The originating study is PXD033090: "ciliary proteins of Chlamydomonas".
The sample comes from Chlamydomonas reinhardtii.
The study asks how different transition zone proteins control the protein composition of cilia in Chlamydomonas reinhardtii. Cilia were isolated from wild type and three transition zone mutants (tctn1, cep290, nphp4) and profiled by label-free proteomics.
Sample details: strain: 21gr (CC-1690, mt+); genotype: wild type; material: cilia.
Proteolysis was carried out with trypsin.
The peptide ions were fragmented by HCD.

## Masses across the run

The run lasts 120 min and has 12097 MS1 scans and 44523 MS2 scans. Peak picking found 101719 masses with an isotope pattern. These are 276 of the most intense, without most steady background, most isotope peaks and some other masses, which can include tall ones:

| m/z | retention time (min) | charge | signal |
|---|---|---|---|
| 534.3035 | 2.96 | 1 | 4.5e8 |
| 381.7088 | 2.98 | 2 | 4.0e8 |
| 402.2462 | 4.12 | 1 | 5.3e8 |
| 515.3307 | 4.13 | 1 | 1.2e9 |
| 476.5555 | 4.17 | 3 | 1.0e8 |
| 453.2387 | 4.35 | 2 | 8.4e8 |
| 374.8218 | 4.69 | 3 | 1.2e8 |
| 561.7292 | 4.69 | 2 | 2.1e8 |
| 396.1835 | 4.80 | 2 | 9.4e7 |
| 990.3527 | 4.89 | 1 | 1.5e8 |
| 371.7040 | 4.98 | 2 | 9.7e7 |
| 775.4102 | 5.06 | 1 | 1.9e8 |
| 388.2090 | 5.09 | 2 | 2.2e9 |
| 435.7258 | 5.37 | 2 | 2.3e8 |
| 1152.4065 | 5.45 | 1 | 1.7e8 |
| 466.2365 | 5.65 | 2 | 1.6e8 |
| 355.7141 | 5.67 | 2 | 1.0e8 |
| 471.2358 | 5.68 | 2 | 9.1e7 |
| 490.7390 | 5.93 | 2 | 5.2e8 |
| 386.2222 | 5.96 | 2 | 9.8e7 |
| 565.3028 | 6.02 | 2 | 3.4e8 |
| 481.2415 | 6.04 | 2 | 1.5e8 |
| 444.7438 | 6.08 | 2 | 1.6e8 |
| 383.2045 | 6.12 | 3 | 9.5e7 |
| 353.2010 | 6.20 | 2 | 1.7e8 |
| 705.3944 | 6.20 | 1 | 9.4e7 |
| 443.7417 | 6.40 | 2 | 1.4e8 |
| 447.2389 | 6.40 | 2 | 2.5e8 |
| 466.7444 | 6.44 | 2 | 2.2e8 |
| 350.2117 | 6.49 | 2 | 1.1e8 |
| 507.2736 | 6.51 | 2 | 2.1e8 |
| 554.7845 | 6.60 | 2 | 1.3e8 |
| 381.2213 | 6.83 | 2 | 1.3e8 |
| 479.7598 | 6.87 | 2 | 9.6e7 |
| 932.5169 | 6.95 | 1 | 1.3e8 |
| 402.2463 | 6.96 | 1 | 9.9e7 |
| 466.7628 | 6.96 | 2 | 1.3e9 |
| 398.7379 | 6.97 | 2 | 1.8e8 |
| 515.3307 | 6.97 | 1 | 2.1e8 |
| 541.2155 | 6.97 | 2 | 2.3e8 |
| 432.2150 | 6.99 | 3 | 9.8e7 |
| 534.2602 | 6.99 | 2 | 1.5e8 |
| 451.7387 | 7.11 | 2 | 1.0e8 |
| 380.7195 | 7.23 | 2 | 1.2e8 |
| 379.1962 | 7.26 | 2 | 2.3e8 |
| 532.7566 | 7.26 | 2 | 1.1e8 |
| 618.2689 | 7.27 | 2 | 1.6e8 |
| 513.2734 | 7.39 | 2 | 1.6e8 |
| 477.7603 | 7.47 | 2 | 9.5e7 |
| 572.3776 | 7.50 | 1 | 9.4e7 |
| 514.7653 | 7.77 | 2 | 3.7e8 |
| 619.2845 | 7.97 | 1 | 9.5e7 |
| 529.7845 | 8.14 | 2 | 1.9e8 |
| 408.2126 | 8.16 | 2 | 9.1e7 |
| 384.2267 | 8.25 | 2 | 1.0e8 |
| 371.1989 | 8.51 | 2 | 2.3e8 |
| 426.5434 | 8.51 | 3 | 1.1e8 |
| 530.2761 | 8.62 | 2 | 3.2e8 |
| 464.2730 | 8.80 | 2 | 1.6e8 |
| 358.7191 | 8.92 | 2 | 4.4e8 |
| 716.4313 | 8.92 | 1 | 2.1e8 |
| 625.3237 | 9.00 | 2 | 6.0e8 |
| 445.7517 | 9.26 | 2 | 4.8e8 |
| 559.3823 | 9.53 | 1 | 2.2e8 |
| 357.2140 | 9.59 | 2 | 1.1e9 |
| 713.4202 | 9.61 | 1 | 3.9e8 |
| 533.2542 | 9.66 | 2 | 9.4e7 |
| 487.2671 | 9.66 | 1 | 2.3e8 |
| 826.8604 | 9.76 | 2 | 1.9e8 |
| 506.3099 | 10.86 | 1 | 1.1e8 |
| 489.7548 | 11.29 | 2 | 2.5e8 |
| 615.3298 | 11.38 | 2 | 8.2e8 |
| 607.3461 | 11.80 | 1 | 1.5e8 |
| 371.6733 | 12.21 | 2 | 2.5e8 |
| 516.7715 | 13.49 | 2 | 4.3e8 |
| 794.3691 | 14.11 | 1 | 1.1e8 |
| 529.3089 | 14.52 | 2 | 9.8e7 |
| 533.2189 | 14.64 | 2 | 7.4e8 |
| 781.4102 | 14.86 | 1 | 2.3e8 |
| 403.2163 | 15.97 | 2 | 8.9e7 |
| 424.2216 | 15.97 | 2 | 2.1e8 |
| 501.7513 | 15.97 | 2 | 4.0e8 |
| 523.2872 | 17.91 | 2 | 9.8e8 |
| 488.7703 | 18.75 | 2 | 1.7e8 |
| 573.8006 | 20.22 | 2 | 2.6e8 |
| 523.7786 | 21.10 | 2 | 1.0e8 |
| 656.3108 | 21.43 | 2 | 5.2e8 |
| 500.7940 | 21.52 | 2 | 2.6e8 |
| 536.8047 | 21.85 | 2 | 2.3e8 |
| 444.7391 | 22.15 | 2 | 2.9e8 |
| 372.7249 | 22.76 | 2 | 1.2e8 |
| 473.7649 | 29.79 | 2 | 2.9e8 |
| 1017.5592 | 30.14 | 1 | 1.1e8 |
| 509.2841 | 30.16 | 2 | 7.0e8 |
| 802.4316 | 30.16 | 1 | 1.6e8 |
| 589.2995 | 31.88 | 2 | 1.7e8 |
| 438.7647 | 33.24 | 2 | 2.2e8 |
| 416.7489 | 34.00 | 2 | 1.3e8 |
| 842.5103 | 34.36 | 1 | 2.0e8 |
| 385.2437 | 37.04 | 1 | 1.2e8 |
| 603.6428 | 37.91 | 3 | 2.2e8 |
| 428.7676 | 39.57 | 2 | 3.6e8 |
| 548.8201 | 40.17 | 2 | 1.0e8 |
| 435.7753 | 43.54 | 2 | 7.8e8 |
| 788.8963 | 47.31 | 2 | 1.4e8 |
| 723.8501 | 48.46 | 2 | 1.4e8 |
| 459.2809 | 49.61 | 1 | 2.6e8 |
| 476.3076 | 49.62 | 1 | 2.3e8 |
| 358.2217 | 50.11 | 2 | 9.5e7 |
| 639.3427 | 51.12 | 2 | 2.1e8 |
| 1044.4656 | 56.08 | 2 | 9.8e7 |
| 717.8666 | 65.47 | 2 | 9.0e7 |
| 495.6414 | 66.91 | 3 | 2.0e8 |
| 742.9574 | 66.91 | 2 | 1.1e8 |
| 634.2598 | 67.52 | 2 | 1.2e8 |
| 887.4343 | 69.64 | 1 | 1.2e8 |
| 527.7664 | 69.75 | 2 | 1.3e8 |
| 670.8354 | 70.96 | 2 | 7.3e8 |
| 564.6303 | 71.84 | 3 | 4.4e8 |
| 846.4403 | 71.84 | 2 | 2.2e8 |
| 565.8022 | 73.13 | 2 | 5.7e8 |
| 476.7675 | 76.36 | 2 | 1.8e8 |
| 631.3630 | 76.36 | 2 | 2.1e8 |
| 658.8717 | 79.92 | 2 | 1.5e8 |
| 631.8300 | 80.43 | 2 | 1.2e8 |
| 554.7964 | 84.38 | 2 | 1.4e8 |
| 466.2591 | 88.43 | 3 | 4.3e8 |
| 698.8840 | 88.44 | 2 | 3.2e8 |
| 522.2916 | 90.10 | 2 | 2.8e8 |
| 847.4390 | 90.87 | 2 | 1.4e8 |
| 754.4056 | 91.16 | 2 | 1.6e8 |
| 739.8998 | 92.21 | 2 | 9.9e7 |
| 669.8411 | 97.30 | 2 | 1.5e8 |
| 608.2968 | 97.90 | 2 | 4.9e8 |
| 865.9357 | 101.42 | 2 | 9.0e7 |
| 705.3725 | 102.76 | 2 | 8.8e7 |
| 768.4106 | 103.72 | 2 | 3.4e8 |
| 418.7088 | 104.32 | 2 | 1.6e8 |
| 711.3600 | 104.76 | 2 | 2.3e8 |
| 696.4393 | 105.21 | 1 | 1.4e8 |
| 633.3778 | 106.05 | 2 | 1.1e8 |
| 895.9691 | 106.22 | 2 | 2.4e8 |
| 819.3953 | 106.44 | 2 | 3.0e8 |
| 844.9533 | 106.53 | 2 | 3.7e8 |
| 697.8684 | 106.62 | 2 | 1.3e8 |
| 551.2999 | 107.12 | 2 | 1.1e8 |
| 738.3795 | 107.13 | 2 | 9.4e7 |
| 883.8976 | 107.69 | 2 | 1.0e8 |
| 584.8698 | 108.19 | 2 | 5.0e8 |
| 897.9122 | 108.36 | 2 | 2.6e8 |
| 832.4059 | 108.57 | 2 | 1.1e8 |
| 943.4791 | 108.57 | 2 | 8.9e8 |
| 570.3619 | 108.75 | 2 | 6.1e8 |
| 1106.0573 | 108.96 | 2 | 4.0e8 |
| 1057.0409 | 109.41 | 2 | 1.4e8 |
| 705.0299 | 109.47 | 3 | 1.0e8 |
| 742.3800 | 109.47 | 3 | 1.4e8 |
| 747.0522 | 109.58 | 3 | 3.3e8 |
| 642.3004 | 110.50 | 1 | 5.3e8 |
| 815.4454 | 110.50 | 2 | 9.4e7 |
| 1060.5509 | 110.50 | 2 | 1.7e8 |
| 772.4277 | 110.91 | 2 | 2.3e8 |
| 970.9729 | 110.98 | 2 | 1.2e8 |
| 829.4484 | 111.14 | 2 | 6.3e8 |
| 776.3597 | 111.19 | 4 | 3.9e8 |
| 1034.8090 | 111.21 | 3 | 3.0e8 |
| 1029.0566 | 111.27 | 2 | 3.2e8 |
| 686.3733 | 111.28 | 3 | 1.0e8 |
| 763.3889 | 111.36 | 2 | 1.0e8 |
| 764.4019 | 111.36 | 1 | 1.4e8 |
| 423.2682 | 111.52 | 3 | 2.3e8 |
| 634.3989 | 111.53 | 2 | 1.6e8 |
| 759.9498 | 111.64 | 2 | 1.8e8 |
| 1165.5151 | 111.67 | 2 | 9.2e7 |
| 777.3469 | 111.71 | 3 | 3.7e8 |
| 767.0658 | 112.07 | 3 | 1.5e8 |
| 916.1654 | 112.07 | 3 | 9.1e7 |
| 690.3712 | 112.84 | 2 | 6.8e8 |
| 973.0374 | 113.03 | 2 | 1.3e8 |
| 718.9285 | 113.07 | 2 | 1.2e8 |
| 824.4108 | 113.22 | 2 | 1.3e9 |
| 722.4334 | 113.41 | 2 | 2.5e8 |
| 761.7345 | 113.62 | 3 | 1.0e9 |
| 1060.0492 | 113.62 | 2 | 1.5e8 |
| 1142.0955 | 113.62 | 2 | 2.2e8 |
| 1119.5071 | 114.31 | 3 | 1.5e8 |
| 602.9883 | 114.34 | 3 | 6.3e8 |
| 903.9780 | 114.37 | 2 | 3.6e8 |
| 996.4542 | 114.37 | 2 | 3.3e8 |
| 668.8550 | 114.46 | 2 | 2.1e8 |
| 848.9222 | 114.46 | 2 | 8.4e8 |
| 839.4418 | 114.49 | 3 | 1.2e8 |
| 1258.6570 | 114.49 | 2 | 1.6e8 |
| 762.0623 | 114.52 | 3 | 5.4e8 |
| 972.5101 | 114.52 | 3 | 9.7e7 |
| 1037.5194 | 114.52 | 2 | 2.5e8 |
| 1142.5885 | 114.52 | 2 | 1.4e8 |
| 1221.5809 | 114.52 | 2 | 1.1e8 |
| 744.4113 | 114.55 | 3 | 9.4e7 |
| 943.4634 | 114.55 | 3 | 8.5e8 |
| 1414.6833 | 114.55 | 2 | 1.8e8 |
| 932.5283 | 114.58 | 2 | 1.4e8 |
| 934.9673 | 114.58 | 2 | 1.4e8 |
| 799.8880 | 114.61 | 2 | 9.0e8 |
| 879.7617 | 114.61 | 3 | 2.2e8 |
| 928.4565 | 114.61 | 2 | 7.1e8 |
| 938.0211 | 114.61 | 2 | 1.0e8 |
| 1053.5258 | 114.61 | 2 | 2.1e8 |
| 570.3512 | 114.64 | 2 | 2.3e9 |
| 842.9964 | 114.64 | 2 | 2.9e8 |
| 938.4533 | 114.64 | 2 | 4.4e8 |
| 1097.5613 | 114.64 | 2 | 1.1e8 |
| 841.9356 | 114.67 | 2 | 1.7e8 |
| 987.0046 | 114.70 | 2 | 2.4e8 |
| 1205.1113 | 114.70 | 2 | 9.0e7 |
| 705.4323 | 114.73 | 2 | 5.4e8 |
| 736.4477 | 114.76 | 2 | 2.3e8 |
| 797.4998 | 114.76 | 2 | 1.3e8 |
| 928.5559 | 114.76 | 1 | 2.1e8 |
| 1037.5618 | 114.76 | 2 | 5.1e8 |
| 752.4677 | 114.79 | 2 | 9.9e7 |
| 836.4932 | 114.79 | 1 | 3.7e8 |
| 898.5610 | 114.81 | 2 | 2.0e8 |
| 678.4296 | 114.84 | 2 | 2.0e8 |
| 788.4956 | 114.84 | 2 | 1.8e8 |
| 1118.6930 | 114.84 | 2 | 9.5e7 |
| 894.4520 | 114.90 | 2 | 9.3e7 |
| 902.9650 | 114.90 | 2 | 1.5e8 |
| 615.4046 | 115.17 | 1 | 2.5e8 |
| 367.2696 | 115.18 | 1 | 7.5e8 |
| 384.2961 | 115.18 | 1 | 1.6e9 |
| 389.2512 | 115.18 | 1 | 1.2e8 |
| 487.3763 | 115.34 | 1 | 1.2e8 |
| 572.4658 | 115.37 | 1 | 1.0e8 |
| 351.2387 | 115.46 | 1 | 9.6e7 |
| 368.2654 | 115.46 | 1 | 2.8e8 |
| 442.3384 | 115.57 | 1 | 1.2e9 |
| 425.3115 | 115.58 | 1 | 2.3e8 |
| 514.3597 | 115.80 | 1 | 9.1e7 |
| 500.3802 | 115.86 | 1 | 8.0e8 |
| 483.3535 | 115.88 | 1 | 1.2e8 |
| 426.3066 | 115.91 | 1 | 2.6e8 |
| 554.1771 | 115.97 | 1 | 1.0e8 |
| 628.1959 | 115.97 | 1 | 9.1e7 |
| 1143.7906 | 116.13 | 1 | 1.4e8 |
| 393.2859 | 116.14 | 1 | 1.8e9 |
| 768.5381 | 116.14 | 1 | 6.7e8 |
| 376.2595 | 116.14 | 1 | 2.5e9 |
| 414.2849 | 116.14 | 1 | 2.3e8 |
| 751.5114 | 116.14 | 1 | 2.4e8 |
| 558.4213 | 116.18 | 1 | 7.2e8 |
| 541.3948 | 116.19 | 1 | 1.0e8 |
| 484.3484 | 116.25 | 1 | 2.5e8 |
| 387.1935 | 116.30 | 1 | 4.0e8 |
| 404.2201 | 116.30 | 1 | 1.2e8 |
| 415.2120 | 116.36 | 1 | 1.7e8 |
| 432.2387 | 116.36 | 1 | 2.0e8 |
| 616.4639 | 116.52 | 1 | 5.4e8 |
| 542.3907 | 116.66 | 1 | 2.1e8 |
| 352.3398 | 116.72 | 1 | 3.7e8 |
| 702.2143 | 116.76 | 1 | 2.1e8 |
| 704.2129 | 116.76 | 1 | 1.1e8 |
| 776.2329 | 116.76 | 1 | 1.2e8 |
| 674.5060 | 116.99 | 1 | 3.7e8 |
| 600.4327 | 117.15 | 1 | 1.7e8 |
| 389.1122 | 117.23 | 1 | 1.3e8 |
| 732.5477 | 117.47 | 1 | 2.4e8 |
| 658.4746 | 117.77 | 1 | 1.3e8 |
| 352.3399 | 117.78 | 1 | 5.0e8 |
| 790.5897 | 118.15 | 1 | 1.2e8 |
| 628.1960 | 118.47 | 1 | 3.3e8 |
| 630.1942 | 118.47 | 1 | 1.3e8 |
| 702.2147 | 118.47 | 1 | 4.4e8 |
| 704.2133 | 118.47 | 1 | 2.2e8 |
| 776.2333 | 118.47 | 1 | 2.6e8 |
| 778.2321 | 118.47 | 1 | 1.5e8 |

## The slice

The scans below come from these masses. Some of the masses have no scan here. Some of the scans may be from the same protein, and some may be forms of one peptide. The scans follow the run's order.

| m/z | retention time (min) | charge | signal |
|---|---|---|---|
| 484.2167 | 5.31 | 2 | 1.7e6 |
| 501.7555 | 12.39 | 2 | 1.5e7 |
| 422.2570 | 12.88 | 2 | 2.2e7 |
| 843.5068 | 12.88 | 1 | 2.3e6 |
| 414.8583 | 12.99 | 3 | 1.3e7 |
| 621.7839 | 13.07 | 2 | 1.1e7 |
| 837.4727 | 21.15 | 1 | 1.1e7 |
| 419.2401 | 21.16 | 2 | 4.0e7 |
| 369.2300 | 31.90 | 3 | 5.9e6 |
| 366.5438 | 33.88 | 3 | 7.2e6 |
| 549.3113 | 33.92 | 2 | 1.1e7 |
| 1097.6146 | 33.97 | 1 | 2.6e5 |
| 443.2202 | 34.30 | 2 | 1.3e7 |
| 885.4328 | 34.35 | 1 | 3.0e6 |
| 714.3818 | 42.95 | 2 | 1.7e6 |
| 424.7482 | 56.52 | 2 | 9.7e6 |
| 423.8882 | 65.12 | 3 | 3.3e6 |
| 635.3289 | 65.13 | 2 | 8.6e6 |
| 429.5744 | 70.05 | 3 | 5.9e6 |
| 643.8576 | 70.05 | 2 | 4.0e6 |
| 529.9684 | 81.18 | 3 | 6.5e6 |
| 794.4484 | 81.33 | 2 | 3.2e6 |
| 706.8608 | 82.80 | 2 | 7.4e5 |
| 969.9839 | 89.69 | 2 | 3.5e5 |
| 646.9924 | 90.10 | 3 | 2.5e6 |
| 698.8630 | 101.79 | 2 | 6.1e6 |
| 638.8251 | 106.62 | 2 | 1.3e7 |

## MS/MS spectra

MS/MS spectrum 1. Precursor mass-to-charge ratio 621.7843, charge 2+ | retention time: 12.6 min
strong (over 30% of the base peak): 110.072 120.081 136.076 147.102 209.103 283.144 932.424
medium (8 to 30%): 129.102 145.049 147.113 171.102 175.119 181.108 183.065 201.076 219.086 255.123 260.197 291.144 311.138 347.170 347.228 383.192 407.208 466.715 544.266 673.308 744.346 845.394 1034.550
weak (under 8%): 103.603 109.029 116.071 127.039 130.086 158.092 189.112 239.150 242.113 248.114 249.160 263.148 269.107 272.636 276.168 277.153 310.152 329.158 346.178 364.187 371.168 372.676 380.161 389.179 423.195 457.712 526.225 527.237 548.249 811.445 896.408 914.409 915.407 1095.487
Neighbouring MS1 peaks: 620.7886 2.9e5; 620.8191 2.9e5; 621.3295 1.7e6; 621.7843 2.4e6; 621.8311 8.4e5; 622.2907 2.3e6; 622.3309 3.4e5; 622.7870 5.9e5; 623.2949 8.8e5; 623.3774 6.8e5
Best candidate: FYSTAEHMTR, 99%
Matched peaks: Imm-H (110.072), Imm-F (120.081), Imm-Y (136.076), y1-NH3 (158.092), y1 (175.119), int. HM (269.107), y2 (276.168), a2 (283.144), b2 (311.138), y6++ (372.676), b3-H2O (380.161), y3 (407.208), y8-H2O++ (457.712), y8++ (466.715), y4-NH3 (527.237), y4 (544.266), y9++ (548.249), y5 (673.308), y6 (744.346), y7 (845.394), y8-H2O (914.409), y8-NH3 (915.407), y8 (932.424), y9 (1095.487)

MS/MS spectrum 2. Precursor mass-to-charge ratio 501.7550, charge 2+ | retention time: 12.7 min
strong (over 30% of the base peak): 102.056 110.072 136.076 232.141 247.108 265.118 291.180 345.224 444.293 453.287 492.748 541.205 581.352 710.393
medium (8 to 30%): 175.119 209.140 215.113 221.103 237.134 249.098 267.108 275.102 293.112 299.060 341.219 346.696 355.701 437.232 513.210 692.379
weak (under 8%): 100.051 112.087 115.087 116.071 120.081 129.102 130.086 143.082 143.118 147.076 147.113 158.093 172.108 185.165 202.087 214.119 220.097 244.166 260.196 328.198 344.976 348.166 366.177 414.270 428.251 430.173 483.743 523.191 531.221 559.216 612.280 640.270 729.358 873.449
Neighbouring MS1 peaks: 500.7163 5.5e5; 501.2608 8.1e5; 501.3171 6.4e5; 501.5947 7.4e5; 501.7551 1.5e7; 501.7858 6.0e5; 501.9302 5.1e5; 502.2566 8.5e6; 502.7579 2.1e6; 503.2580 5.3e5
Best candidate: EYEHVLGR, 99%
Matched peaks: a1 (102.056), Imm-H (110.072), Imm-R-NH3 (112.087), Imm-Y (136.076), y1-NH3 (158.093), y1 (175.119), int. HV-CO (209.140), y2-NH3 (215.113), y2 (232.141), int. HV (237.134), int. EH-H2O (249.098), a2 (265.118), int. EH (267.108), b2-H2O (275.102), y5++ (291.180), b2 (293.112), y3-NH3 (328.198), y3 (345.224), y6-H2O++ (346.696), int. EHV-H2O (348.166), y6++ (355.701), int. EHV (366.177), int. YEH (430.173), y7++ (437.232), y4 (444.293), parent-H2O++ (492.748), a4 (531.221), b4-H2O (541.205), b4 (559.216), y5 (581.352), b5-H2O (640.270), y6-H2O (692.379), y6 (710.393)

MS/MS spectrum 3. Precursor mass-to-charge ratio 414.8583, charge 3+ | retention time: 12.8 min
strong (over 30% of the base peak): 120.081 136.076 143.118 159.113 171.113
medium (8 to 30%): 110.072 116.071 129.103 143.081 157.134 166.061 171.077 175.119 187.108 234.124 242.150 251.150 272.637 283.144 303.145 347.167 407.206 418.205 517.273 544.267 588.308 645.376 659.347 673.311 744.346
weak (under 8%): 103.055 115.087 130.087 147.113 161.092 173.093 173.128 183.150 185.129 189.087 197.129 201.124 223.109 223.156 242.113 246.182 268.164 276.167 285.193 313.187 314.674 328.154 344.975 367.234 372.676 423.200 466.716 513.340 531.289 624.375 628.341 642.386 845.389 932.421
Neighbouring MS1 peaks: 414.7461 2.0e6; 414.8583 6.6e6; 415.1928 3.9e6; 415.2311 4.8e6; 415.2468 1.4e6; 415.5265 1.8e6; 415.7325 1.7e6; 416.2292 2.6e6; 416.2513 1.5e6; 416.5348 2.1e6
Same neutral mass as scan 1, at another charge and at about the same time. The peaks in common include scan 1's y3, y4, y5, y6, y6++, y7, y8 and y8++.
Best candidate: FYSTAEHMTR, 99%
Matched peaks: Imm-H (110.072), Imm-F (120.081), Imm-Y (136.076), y1 (175.119), y4++ (272.637), y2 (276.167), a2 (283.144), y5-H2O++ (328.154), y6++ (372.676), y3 (407.206), y7++ (423.200), y8++ (466.716), y4 (544.267), y5 (673.311), y6 (744.346), y7 (845.389), y8 (932.421)

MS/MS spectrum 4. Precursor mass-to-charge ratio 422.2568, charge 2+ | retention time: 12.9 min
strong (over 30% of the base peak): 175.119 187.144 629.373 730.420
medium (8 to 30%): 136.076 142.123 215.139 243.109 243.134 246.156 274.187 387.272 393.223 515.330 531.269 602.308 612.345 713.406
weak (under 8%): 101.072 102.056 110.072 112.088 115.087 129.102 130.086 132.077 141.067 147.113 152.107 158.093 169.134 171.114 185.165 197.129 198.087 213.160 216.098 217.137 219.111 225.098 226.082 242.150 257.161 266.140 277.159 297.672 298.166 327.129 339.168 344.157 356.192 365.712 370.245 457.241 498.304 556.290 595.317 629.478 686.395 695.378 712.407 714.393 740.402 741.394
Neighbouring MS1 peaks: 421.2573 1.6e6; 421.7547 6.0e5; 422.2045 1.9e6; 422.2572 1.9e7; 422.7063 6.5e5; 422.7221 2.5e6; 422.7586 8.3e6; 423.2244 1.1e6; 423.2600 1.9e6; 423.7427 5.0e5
Best candidate: ITNQLVR, 99%
Matched peaks: Imm-Q (101.072), Imm-R-NH3 (112.088), y1-NH3 (158.093), y1 (175.119), int. LV-CO (185.165), a2 (187.144), b2-H2O (197.129), int. TN-H2O (198.087), int. LV (213.160), b2 (215.139), int. TN (216.098), int. QL (242.150), int. NQ (243.109), y2-NH3 (257.161), y2 (274.187), int. TNQ (344.157), int. NQL (356.192), y6++ (365.712), y3-NH3 (370.245), y3 (387.272), b4 (457.241), y4-NH3 (498.304), y4 (515.330), y5-NH3 (612.345), y5 (629.373), y6-H2O (712.407), y6 (730.420)

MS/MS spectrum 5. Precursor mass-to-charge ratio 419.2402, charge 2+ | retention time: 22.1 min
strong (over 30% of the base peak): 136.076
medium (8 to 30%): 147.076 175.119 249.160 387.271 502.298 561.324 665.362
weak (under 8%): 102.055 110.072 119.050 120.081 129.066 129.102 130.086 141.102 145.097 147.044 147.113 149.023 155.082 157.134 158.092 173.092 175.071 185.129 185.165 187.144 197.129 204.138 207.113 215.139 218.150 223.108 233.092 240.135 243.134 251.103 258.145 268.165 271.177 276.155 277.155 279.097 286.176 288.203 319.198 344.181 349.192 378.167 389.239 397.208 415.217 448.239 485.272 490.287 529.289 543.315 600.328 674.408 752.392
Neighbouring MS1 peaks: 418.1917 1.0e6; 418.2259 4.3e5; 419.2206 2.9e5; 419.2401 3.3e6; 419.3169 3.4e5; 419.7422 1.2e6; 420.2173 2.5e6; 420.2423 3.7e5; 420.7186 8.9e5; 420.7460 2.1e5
Best candidate: YLATLEK, 99%
Matched peaks: Imm-E (102.055), y1-H2O (129.102), y1-NH3 (130.086), Imm-Y (136.076), int. AT-CO (145.097), y1 (147.113), int. AT-H2O (155.082), int. LA-CO (157.134), int. AT (173.092), int. LA (185.129), int. TL-CO (187.144), int. TL-H2O (197.129), int. TL (215.139), int. LE (243.134), a2 (249.160), y2-H2O (258.145), int. LAT-H2O (268.165), y2 (276.155), b2 (277.155), int. LAT (286.176), int. TLE (344.181), y3 (389.239), int. ATLE (415.217), y4 (490.287), y5-H2O (543.315), y5 (561.324), y6 (674.408)

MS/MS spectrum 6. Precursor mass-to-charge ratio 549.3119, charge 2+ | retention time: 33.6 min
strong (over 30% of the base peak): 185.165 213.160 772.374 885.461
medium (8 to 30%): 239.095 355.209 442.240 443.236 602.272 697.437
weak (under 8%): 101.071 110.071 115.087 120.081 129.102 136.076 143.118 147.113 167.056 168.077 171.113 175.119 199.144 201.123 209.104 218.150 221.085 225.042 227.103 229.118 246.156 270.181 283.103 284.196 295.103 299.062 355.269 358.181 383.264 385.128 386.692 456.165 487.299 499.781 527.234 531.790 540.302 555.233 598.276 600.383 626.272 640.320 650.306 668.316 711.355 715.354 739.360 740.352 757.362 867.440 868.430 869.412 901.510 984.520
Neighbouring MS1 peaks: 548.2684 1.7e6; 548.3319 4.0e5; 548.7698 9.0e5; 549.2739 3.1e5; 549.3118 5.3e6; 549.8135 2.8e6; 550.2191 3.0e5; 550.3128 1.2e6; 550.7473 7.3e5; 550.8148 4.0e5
Best candidate: LVLGIC(cam)SHAK, 99%
Matched peaks: Imm-H (110.071), y1-H2O (129.102), int. LG-CO (143.118), y1 (147.113), int. LG (171.113), a2 (185.165), y2-NH3 (201.123), int. HA (209.104), b2 (213.160), y2 (218.150), int. VLG (270.181), int. LGI (284.196), y3 (355.209), a4 (355.269), y6++ (358.181), b4 (383.264), int. C(cam)SH (385.128), y7++ (386.692), y4 (442.240), y8++ (443.236), int. C(cam)SHA (456.165), parent-H2O++ (540.302), y5 (602.272), y6 (715.354), y7 (772.374), y8-NH3 (868.430), y8 (885.461), y9 (984.520)

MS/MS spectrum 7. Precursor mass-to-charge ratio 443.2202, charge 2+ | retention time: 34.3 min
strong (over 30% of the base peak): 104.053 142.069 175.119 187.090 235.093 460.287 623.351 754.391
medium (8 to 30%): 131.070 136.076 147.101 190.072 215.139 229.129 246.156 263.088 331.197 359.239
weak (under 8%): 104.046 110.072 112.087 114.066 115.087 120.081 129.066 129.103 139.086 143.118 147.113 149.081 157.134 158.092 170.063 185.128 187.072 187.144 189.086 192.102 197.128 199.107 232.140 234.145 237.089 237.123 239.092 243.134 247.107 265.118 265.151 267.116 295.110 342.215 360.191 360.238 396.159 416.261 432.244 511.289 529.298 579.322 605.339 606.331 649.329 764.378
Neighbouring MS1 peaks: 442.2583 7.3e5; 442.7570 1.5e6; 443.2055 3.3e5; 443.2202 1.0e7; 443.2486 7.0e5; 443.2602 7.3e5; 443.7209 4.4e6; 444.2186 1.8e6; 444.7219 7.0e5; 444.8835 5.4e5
Best candidate: MMYTIAR, 99%
Matched peaks: Imm-M (104.053), Imm-R-NH3 (112.087), Imm-Y (136.076), int. IA-CO (157.134), y1-NH3 (158.092), y1 (175.119), int. IA (185.128), int. TI-CO (187.144), int. TI-H2O (197.128), int. TI (215.139), y2-NH3 (229.129), a2 (235.093), int. YT-CO (237.123), y2 (246.156), int. YT-H2O (247.107), b2 (263.088), int. YT (265.118), int. MY-CO (267.116), int. MY (295.110), y3-NH3 (342.215), y3 (359.239), int. MYT (396.159), y4 (460.287), y5-H2O (605.339), y5 (623.351), y6 (754.391)

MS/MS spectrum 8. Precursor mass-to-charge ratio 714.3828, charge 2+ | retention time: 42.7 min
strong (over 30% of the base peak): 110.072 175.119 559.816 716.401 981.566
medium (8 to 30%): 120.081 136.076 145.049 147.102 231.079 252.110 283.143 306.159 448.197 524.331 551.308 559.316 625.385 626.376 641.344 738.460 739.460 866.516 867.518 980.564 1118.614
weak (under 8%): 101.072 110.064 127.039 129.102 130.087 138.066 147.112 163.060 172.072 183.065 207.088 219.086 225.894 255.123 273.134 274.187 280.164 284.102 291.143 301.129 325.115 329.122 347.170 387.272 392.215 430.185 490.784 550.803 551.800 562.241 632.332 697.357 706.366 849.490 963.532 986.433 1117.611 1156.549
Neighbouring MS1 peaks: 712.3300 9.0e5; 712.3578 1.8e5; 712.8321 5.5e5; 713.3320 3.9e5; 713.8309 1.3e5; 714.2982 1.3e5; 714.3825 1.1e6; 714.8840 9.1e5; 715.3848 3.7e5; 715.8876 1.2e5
Best candidate: FYHNQLTHLVR, 99%
Matched peaks: Imm-Q (101.072), Imm-H (110.072), Imm-F (120.081), Imm-Y (136.076), y1 (175.119), int. HN (252.110), int. YH-CO (273.134), y2 (274.187), a2 (283.143), int. YH (301.129), y3 (387.272), b3-H2O (430.185), b3 (448.197), y8++ (490.784), y4 (524.331), y9-NH3++ (550.803), y9++ (559.316), b4 (562.241), y5 (625.385), y10-NH3++ (632.332), y6 (738.460), y7-NH3 (849.490), y7 (866.516), y8-NH3 (963.532), y8 (980.564), y9 (1117.611)

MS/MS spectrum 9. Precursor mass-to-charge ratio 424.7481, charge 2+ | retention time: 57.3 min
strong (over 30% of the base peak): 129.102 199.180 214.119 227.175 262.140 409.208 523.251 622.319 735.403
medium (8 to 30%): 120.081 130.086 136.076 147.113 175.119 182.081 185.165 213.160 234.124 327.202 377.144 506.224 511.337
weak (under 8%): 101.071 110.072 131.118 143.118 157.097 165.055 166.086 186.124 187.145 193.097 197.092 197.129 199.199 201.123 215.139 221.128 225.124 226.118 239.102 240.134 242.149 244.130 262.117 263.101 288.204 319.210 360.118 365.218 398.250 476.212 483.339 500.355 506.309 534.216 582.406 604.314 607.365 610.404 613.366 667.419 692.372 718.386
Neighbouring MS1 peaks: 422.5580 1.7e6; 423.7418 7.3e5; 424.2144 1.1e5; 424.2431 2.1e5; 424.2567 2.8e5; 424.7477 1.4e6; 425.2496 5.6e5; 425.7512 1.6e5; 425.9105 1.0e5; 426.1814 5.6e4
Best candidate: ILVNFDK, 99%
Matched peaks: Imm-F (120.081), y1-H2O (129.102), y1-NH3 (130.086), y1 (147.113), int. LV-CO (185.165), int. VN-CO (186.124), a2 (199.180), int. LV (213.160), int. VN (214.119), b2 (227.175), int. NF-CO (234.124), y2-H2O (244.130), int. NF (262.117), y2 (262.140), int. FD (263.101), int. LVN (327.202), int. NFD (377.144), y3 (409.208), int. VNFD (476.212), y4-NH3 (506.224), y4 (523.251), y5-H2O (604.314), y5 (622.319), y6 (735.403)

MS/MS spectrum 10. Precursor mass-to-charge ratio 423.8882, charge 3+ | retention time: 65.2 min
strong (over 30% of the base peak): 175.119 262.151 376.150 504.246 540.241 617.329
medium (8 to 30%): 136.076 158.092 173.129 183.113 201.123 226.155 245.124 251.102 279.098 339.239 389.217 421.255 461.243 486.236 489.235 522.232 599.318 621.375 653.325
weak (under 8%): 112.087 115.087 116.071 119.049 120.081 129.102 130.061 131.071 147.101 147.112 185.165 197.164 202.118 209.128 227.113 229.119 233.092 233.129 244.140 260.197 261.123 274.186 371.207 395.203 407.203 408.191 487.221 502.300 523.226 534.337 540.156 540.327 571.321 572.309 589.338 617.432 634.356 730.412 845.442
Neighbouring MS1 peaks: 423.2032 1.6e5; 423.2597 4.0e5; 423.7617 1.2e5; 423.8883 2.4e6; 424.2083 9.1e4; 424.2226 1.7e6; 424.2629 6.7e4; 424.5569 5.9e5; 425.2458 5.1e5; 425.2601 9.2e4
Best candidate: KPYDLLDYSR, 99%
Matched peaks: Imm-R-NH3 (112.087), Imm-Y (136.076), y1-NH3 (158.092), y1 (175.119), int. DL-CO (201.123), b2-NH3 (209.128), b2 (226.155), int. DL (229.119), int. YS-H2O (233.092), int. PY-CO (233.129), y2-H2O (244.140), y2-NH3 (245.124), int. YS (251.102), int. PY (261.123), y2 (262.151), int. YD (279.098), b3-H2O (371.207), int. PYD (376.150), b3 (389.217), y3-H2O (407.203), y3-NH3 (408.191), b4-H2O (486.236), b4-NH3 (487.221), int. PYDL (489.235), b4 (504.246), y4-H2O (522.232), y4 (540.241), a5 (589.338), b5-H2O (599.318), b5 (617.329), y5 (653.325), b6 (730.412), b7 (845.442)

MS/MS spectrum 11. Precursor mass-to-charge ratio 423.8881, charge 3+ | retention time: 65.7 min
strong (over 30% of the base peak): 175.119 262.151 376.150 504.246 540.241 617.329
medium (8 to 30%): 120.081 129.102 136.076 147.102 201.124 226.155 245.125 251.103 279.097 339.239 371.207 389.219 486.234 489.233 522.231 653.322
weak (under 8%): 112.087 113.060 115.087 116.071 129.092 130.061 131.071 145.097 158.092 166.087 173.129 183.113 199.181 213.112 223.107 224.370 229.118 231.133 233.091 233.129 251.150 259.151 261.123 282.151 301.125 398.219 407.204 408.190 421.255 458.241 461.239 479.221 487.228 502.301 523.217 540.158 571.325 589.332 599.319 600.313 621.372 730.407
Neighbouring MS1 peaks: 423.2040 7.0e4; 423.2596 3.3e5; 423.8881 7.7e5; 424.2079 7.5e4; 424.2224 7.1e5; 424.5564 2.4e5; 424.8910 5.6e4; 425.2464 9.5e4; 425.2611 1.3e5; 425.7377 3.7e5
The same precursor as scan 10. The peaks in common include scan 10's b3, b4, b5, b6, y1, y2, y4 and y5.
Best candidate: KPYDLLDYSR, 99%
Matched peaks: Imm-R-NH3 (112.087), Imm-Y (136.076), y1-NH3 (158.092), y1 (175.119), int. DL-CO (201.124), y3++ (213.112), int. YS-CO (223.107), b2 (226.155), int. DL (229.118), int. YS-H2O (233.091), int. PY-CO (233.129), y2-NH3 (245.125), int. YS (251.103), int. PY (261.123), y2 (262.151), int. YD (279.097), b3-H2O (371.207), int. PYD (376.150), b3 (389.219), y3-H2O (407.204), y3-NH3 (408.190), b4-H2O (486.234), int. PYDL (489.233), b4 (504.246), y4-H2O (522.231), y4-NH3 (523.217), y4 (540.241), a5 (589.332), b5-H2O (599.319), b5 (617.329), y5 (653.322), b6 (730.407)

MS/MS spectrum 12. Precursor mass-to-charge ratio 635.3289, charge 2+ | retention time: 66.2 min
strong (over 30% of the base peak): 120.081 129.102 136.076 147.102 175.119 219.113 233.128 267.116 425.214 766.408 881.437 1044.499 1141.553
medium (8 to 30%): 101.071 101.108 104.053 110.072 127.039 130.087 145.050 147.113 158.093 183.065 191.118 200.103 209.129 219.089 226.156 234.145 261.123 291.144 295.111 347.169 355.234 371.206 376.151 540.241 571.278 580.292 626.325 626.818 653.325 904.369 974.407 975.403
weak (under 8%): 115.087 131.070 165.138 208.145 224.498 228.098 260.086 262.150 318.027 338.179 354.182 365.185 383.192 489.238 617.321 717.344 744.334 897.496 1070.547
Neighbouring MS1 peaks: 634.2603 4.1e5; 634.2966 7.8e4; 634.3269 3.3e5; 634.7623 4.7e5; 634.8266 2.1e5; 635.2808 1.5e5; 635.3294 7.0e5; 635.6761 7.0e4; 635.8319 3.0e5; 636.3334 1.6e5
The same neutral mass as scan 10, in a different charge state. The peaks in common include scan 10's b2, y1, y2, y4 and y5.
Best candidate: KPYDLLDYSR, 99%
Matched peaks: a1 (101.108), Imm-Y (136.076), y1-NH3 (158.093), y1 (175.119), b2-H2O (208.145), b2-NH3 (209.129), b2 (226.156), int. PY-CO (233.128), int. PY (261.123), y2 (262.150), b3-H2O (371.206), int. PYD (376.151), y3 (425.214), y4 (540.241), y9++ (571.278), parent-H2O++ (626.325), parent-NH3++ (626.818), y5 (653.325), int. PYDLLD (717.344), y6 (766.408), y7 (881.437), y8 (1044.499), y9 (1141.553)

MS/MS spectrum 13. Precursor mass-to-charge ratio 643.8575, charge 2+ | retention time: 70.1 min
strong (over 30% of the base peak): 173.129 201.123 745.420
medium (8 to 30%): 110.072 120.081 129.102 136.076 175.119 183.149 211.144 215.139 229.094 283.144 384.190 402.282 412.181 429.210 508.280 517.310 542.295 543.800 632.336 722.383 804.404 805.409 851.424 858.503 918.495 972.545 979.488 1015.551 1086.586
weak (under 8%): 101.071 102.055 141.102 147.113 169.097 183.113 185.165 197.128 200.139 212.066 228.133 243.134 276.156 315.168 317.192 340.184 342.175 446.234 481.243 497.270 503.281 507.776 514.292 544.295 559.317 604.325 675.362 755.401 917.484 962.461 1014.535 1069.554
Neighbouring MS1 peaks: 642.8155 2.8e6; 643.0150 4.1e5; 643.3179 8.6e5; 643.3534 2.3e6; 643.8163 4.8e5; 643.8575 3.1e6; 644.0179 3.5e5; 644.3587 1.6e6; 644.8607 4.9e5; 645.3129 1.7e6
Best candidate: SLNNIIDDVKR, 99%
Matched peaks: a2 (173.129), y1 (175.119), b2-H2O (183.113), int. LN-CO (200.139), b2 (201.123), int. LN (228.133), int. NN (229.094), b3 (315.168), int. LNN (342.175), y3 (402.282), b4-NH3 (412.181), b4 (429.210), y4 (517.310), b5 (542.295), y9++ (543.800), y5 (632.336), y6 (745.420), y7 (858.503), y8 (972.545), y9-NH3 (1069.554), y9 (1086.586)

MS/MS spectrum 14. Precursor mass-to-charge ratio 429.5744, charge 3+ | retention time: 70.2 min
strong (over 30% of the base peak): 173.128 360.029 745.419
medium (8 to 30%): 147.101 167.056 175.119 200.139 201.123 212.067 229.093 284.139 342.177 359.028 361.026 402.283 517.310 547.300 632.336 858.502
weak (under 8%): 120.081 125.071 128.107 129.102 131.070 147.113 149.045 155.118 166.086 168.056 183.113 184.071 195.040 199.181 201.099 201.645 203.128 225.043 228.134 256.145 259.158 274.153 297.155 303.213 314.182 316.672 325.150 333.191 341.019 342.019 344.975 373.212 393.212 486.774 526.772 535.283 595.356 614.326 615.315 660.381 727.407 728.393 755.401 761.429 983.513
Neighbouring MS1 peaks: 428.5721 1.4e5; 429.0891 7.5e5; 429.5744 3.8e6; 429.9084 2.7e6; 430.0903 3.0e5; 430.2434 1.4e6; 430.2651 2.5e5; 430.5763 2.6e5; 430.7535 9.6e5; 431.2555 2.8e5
Same neutral mass as scan 13, in a different charge state and at about the same time. Shared peaks include scan 13's b2, y1, y3, y4, y5, y6 and y7.
Best candidate: SLNNIIDDVKR, 99%
Matched peaks: a2 (173.128), y1 (175.119), b2-H2O (183.113), int. LN-CO (200.139), int. NN-CO (201.099), b2 (201.123), y3++ (201.645), int. LN (228.134), int. NN (229.093), y4++ (259.158), b3-H2O (297.155), y2 (303.213), y5++ (316.672), int. LNN (342.177), y6++ (373.212), y3 (402.283), y8++ (486.774), y4 (517.310), y9-NH3++ (535.283), y5-H2O (614.326), y5-NH3 (615.315), y5 (632.336), y6-H2O (727.407), y6-NH3 (728.393), y6 (745.419), y7 (858.502)

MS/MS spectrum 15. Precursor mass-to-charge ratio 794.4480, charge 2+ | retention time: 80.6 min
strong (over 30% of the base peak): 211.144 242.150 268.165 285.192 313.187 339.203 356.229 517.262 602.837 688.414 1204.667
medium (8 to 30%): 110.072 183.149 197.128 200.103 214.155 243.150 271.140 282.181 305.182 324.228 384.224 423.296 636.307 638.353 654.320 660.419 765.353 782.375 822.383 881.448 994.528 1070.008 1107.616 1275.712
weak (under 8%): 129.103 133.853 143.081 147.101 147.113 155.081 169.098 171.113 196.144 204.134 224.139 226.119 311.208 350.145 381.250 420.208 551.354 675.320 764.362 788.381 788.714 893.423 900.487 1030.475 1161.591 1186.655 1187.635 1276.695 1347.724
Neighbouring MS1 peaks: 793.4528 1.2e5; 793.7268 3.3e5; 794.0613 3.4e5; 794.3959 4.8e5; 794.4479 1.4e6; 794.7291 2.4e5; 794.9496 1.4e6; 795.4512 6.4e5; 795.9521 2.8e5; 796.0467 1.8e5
Best candidate: AGLAAPLLVQHPDTGK, 99%
Matched peaks: Imm-H (110.072), y1-H2O (129.103), int. AA (143.081), y1 (147.113), int. AP (169.098), int. GL (171.113), int. PL-CO (183.149), y2 (204.134), int. PL (211.144), a3 (214.155), b3-H2O (224.139), b3 (242.150), int. APL (282.181), a4 (285.192), y3 (305.182), b4 (313.187), int. PLL (324.228), int. HPD (350.145), a5 (356.229), b5 (384.224), y4 (420.208), int. PLLV (423.296), y5 (517.262), int. PLLVQ (551.354), y11++ (602.837), y6-H2O (636.307), y12++ (638.353), y6 (654.320), int. PLLVQH (688.414), y7-H2O (764.362), y7-NH3 (765.353), y7 (782.375), y8 (881.448), y9 (994.528), y10 (1107.616), y11-H2O (1186.655), y11-NH3 (1187.635), y11 (1204.667), y12 (1275.712)

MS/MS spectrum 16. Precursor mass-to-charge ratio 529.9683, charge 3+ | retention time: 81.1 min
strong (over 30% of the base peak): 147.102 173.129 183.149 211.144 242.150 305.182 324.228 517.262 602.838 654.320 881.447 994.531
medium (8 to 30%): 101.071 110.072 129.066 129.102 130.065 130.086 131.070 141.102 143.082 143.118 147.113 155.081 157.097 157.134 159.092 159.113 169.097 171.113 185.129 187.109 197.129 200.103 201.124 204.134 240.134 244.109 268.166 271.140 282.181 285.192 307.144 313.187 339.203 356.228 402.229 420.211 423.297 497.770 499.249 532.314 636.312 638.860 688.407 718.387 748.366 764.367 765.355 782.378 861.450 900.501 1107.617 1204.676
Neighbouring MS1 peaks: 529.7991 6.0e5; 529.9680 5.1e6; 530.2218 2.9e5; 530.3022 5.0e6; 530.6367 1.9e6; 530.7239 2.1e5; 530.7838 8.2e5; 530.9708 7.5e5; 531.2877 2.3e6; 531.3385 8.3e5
Same neutral mass as scan 15, at another charge. Shared peaks include that scan's y5, y6, y7, y8, y9, y10, y11 and y11++.
Best candidate: AGLAAPLLVQHPDTGK, 99%
Matched peaks: a2 (101.071), Imm-H (110.072), b2 (129.066), y1-H2O (129.102), y1-NH3 (130.086), int. AP-CO (141.102), int. AA (143.082), int. GL-CO (143.118), y1 (147.113), int. LA-CO (157.134), int. AP (169.097), int. GL (171.113), int. PL-CO (183.149), int. LA (185.129), y2-NH3 (187.109), y2 (204.134), int. PL (211.144), int. AAP (240.134), b3 (242.150), int. APL (282.181), a4 (285.192), y3 (305.182), b4 (313.187), int. PLL (324.228), y4 (420.211), int. PLLV (423.297), y9++ (497.770), y5-H2O (499.249), y5 (517.262), y11++ (602.838), y6-H2O (636.312), y6 (654.320), y7-H2O (764.367), y7-NH3 (765.355), y7 (782.378), y8 (881.447), y9 (994.531), y10 (1107.617), y11 (1204.676)

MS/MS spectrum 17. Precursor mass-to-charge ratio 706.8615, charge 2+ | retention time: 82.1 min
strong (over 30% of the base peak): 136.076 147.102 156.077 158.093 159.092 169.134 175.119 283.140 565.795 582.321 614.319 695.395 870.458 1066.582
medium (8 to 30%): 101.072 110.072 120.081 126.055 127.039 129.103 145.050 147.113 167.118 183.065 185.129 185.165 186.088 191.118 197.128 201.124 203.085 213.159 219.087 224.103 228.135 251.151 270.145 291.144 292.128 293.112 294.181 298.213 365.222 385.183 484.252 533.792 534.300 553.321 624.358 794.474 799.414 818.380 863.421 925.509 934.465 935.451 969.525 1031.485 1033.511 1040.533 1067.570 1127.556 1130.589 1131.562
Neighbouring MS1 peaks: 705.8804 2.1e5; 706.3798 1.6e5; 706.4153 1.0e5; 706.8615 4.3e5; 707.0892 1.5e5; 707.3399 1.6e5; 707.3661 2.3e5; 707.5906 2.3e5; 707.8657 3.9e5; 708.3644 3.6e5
Best candidate: NAPPVAGNIM(ox)WAR, 98%
Matched peaks: a2 (158.093), Imm-W (159.092), y1 (175.119), b2 (186.088), int. VAG (228.135), b3 (283.140), int. PPV (294.181), int. APPV (365.222), y10-CH4SO++ (533.792), y10++ (565.795), y11-CH4SO++ (582.321), y11++ (614.319), y7 (863.421), y8-CH4SO (870.458), y8 (934.465), y9-CH4SO (969.525), y9 (1033.511), y10-CH4SO (1066.582), y10 (1130.589)

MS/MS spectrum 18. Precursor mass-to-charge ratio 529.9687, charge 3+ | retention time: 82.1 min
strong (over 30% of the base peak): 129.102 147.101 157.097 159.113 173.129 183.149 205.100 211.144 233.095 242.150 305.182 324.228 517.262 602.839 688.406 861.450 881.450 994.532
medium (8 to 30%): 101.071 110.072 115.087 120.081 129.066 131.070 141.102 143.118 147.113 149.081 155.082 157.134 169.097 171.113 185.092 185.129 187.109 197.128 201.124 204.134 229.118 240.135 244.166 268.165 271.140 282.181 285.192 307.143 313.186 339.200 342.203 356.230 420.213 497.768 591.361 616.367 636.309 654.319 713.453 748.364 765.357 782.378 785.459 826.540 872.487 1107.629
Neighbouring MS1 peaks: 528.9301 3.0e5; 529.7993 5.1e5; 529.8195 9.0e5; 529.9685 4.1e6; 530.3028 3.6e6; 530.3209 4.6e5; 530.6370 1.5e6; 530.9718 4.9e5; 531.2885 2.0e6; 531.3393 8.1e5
Same precursor as scan 16. Recurring here: scan 16's y4, y5, y6, y7, y8, y9, y9++ and y11++.
Best candidate: AGLAAPLLVQHPDTGK, 99%
Matched peaks: a2 (101.071), Imm-H (110.072), b2 (129.066), y1-H2O (129.102), y1 (147.113), y2-NH3 (187.109), y2 (204.134), int. AAP (240.135), b3 (242.150), int. APL (282.181), a4 (285.192), y3 (305.182), b4 (313.186), int. PLL (324.228), y4 (420.213), y9++ (497.768), y5 (517.262), y11++ (602.839), y6-H2O (636.309), y6 (654.319), y7-NH3 (765.357), y7 (782.378), y8 (881.450), y9 (994.532)

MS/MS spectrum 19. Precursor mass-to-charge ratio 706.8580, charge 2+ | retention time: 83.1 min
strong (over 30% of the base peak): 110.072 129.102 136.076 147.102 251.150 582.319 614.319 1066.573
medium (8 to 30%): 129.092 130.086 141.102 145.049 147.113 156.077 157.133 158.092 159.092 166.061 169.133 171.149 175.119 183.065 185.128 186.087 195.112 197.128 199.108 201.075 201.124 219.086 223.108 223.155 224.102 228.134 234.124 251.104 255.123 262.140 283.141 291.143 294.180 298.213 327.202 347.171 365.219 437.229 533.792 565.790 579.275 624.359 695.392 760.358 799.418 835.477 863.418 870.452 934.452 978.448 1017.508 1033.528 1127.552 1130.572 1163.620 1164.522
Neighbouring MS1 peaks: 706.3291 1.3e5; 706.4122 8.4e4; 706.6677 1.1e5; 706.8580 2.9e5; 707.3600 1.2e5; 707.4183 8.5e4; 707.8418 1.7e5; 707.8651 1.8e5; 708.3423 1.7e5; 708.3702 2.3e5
Same precursor as scan 17. The peaks in common include that scan's b3, y1, y7, y8, y9, y10, y10++ and y11++.
Best candidate: NAPPVAGNIM(ox)WAR, 98%
Matched peaks: a2 (158.092), Imm-W (159.092), y1 (175.119), b2 (186.087), int. VAG (228.134), b3 (283.141), int. PPV (294.180), int. APPV (365.219), y10-CH4SO++ (533.792), y10++ (565.790), y4 (579.275), y11-CH4SO++ (582.319), y11++ (614.319), y7-CH4SO (799.418), y7 (863.418), y8-CH4SO (870.452), y8 (934.452), y9 (1033.528), y10-CH4SO (1066.573), y10 (1130.572)

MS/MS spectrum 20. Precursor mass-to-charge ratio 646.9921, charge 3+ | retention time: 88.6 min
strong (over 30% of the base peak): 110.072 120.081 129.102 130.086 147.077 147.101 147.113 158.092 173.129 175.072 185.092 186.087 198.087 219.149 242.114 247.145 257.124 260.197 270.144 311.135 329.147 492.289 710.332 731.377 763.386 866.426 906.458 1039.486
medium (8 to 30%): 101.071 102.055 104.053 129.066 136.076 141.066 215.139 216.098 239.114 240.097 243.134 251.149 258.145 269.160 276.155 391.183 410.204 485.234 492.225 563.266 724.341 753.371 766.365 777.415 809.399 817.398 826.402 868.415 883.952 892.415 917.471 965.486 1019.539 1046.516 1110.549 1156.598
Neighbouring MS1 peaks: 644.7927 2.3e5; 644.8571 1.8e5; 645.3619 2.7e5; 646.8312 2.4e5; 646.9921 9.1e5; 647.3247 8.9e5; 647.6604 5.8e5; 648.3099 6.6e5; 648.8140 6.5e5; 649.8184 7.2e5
Best candidate: SSLEQHTHIEGLDTMLK, 99%
Matched peaks: Imm-Q (101.071), Imm-E (102.055), Imm-M (104.053), Imm-H (110.072), y1-H2O (129.102), y1-NH3 (130.086), a2 (147.077), y1 (147.113), b2 (175.072), y2 (260.197), b3-H2O (270.144), y4 (492.289), b13++ (724.341), y13-NH3++ (753.371), y7 (777.415), y14-H2O++ (817.398), y14++ (826.402), y8 (906.458), y16-H2O++ (917.471), y9 (1019.539), y10 (1156.598)

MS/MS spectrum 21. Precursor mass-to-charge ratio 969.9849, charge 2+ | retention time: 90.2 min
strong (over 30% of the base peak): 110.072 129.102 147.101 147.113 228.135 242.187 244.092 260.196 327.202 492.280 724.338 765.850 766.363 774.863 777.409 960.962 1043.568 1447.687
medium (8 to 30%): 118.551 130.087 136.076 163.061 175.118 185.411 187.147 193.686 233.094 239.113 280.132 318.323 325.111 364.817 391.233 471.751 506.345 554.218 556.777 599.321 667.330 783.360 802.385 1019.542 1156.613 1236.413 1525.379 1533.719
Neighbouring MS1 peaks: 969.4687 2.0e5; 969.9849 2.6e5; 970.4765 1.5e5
The same neutral mass as scan 20, at another charge, but 2 min later. Shared peaks include that scan's b13++, y1, y2, y4, y7, y9 and y10.
Best candidate: SSLEQHTHIEGLDTMLK, 90%
Matched peaks: Imm-H (110.072), y1-H2O (129.102), y1-NH3 (130.087), y1 (147.113), y2-H2O (242.187), y2 (260.196), y3 (391.233), y4 (492.280), b13++ (724.338), b14-H2O++ (765.850), b14-NH3++ (766.363), b14++ (774.863), y7 (777.409), b7 (783.360), parent-H2O++ (960.962), y9 (1019.542), y10 (1156.613), b13 (1447.687)

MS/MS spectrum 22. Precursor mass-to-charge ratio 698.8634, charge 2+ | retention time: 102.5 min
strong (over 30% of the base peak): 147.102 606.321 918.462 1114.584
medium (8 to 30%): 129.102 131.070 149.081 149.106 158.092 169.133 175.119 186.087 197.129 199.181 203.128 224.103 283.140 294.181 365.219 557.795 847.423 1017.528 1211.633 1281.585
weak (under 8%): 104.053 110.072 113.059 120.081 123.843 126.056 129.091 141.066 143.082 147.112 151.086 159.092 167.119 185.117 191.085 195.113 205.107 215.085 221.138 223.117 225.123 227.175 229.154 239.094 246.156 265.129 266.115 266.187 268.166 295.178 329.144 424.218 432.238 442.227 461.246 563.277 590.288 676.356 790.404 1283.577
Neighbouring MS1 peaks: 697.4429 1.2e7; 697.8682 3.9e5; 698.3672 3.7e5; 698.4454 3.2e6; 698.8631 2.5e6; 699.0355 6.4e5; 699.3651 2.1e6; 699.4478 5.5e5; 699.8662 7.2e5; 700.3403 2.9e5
Relative to scan 19, the neutral mass is about 15.99 Da lighter. The peaks in common include that scan's b2, b3 and y1. Moved by the same mass: scan 19's y4 to 563.277, y7 to 847.423, y8 to 918.462, y9 to 1017.528, y10 to 1114.584.
Best candidate: NAPPVAGNIMWAR, 99%
Matched peaks: Imm-M (104.053), a2 (158.092), Imm-W (159.092), int. PP-CO (167.119), int. PV-CO (169.133), y1 (175.119), b2 (186.087), int. PP (195.113), int. PV (197.129), y2 (246.156), b3-H2O (265.129), b3-NH3 (266.115), int. PVA (268.166), b3 (283.140), int. PPV (294.181), int. APPV (365.219), y7++ (424.218), y3 (432.238), b5-H2O (461.246), y10++ (557.795), y4 (563.277), b7-NH3 (590.288), y11++ (606.321), y5 (676.356), y6 (790.404), y7 (847.423), y8 (918.462), y9 (1017.528), y10 (1114.584), y11 (1211.633)

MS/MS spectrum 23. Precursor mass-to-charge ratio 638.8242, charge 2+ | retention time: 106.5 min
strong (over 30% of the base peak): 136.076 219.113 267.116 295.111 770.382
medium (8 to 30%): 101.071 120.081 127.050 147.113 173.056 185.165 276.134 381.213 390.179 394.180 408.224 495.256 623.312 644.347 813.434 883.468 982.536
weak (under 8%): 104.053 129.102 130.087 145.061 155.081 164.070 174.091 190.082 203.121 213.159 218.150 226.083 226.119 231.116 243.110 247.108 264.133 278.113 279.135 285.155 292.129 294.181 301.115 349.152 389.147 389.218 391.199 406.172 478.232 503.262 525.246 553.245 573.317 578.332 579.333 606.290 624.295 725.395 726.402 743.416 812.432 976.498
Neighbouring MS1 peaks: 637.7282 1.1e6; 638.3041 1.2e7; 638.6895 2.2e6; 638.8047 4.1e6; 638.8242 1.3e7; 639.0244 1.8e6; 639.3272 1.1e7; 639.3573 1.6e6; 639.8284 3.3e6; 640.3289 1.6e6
Best candidate: YMVIFQNYAK, 99%
Matched peaks: Imm-Q (101.071), Imm-M (104.053), Imm-F (120.081), y1-H2O (129.102), y1-NH3 (130.087), Imm-Y (136.076), y1 (147.113), int. VI-CO (185.165), int. MV-CO (203.121), int. VI (213.159), y2 (218.150), int. MV (231.116), int. QN (243.110), a2 (267.116), int. FQ (276.134), int. NY (278.113), b2 (295.111), int. NYA (349.152), y3 (381.213), int. IFQ (389.218), int. FQN (390.179), b3 (394.180), int. QNY (406.172), y4-NH3 (478.232), y4 (495.256), int. IFQN (503.262), y5-NH3 (606.290), y5 (623.312), y6 (770.382), y7 (883.468), y8 (982.536)
Probable co-eluting peptide: GDQYSFGINFK, 2+, precursor 638.31. Ions: b2 (173.056), y2 (294.181), b3 (301.115), y3 (408.224), y5 (578.332), y6 (725.395), y7 (812.432)

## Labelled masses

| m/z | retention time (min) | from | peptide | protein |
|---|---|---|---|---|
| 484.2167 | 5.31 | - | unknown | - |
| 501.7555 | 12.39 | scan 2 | EYEHVLGR | ODA2 |
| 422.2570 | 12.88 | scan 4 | ITNQLVR | ODA2 |
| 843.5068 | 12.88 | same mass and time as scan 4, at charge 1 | ITNQLVR | ODA2 |
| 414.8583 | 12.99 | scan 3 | FYSTAEHMTR | ODA2 |
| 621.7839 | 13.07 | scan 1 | FYSTAEHMTR | ODA2 |
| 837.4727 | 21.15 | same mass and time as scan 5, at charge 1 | YLATLEK | ODA2 |
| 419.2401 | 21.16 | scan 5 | YLATLEK | ODA2 |
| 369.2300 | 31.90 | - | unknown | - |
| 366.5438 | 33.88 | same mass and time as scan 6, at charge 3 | LVLGIC(cam)SHAK | ODA2 |
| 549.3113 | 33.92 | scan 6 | LVLGIC(cam)SHAK | ODA2 |
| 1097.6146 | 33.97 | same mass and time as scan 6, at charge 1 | LVLGIC(cam)SHAK | ODA2 |
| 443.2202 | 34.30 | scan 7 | MMYTIAR | ODA2 |
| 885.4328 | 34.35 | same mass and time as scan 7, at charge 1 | MMYTIAR | ODA2 |
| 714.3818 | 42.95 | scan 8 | FYHNQLTHLVR | ODA2 |
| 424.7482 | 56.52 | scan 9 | ILVNFDK | ODA2 |
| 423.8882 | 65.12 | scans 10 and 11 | KPYDLLDYSR | ODA2 |
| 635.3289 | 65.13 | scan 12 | KPYDLLDYSR | ODA2 |
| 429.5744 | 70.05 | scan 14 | SLNNIIDDVKR | ODA2 |
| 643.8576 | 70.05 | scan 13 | SLNNIIDDVKR | ODA2 |
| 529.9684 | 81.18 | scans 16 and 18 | AGLAAPLLVQHPDTGK | ODA2 |
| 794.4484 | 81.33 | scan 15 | AGLAAPLLVQHPDTGK | ODA2 |
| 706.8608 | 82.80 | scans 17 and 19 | NAPPVAGNIM(ox)WAR | ODA2 |
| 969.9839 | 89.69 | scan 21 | SSLEQHTHIEGLDTMLK | ODA2 |
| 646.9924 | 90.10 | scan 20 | SSLEQHTHIEGLDTMLK | ODA2 |
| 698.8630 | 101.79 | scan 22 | NAPPVAGNIMWAR | ODA2 |
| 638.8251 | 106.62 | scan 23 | YMVIFQNYAK | ODA2 |

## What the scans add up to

- Scans 1, 2, 3, 4, 5, 6, 7, 8, 9, 10, 11, 12, 13, 14, 15, 16, 17, 18, 19, 20, 21, 22 and 23: 14 peptides of Dynein gamma chain, flagellar outer arm (ODA2, Q39575). These scans cover residues 260-269, 296-302, 328-344, 349-355, 441-478, 540-549, 570-582, 640-662 and 697-715 of its 4485 residues.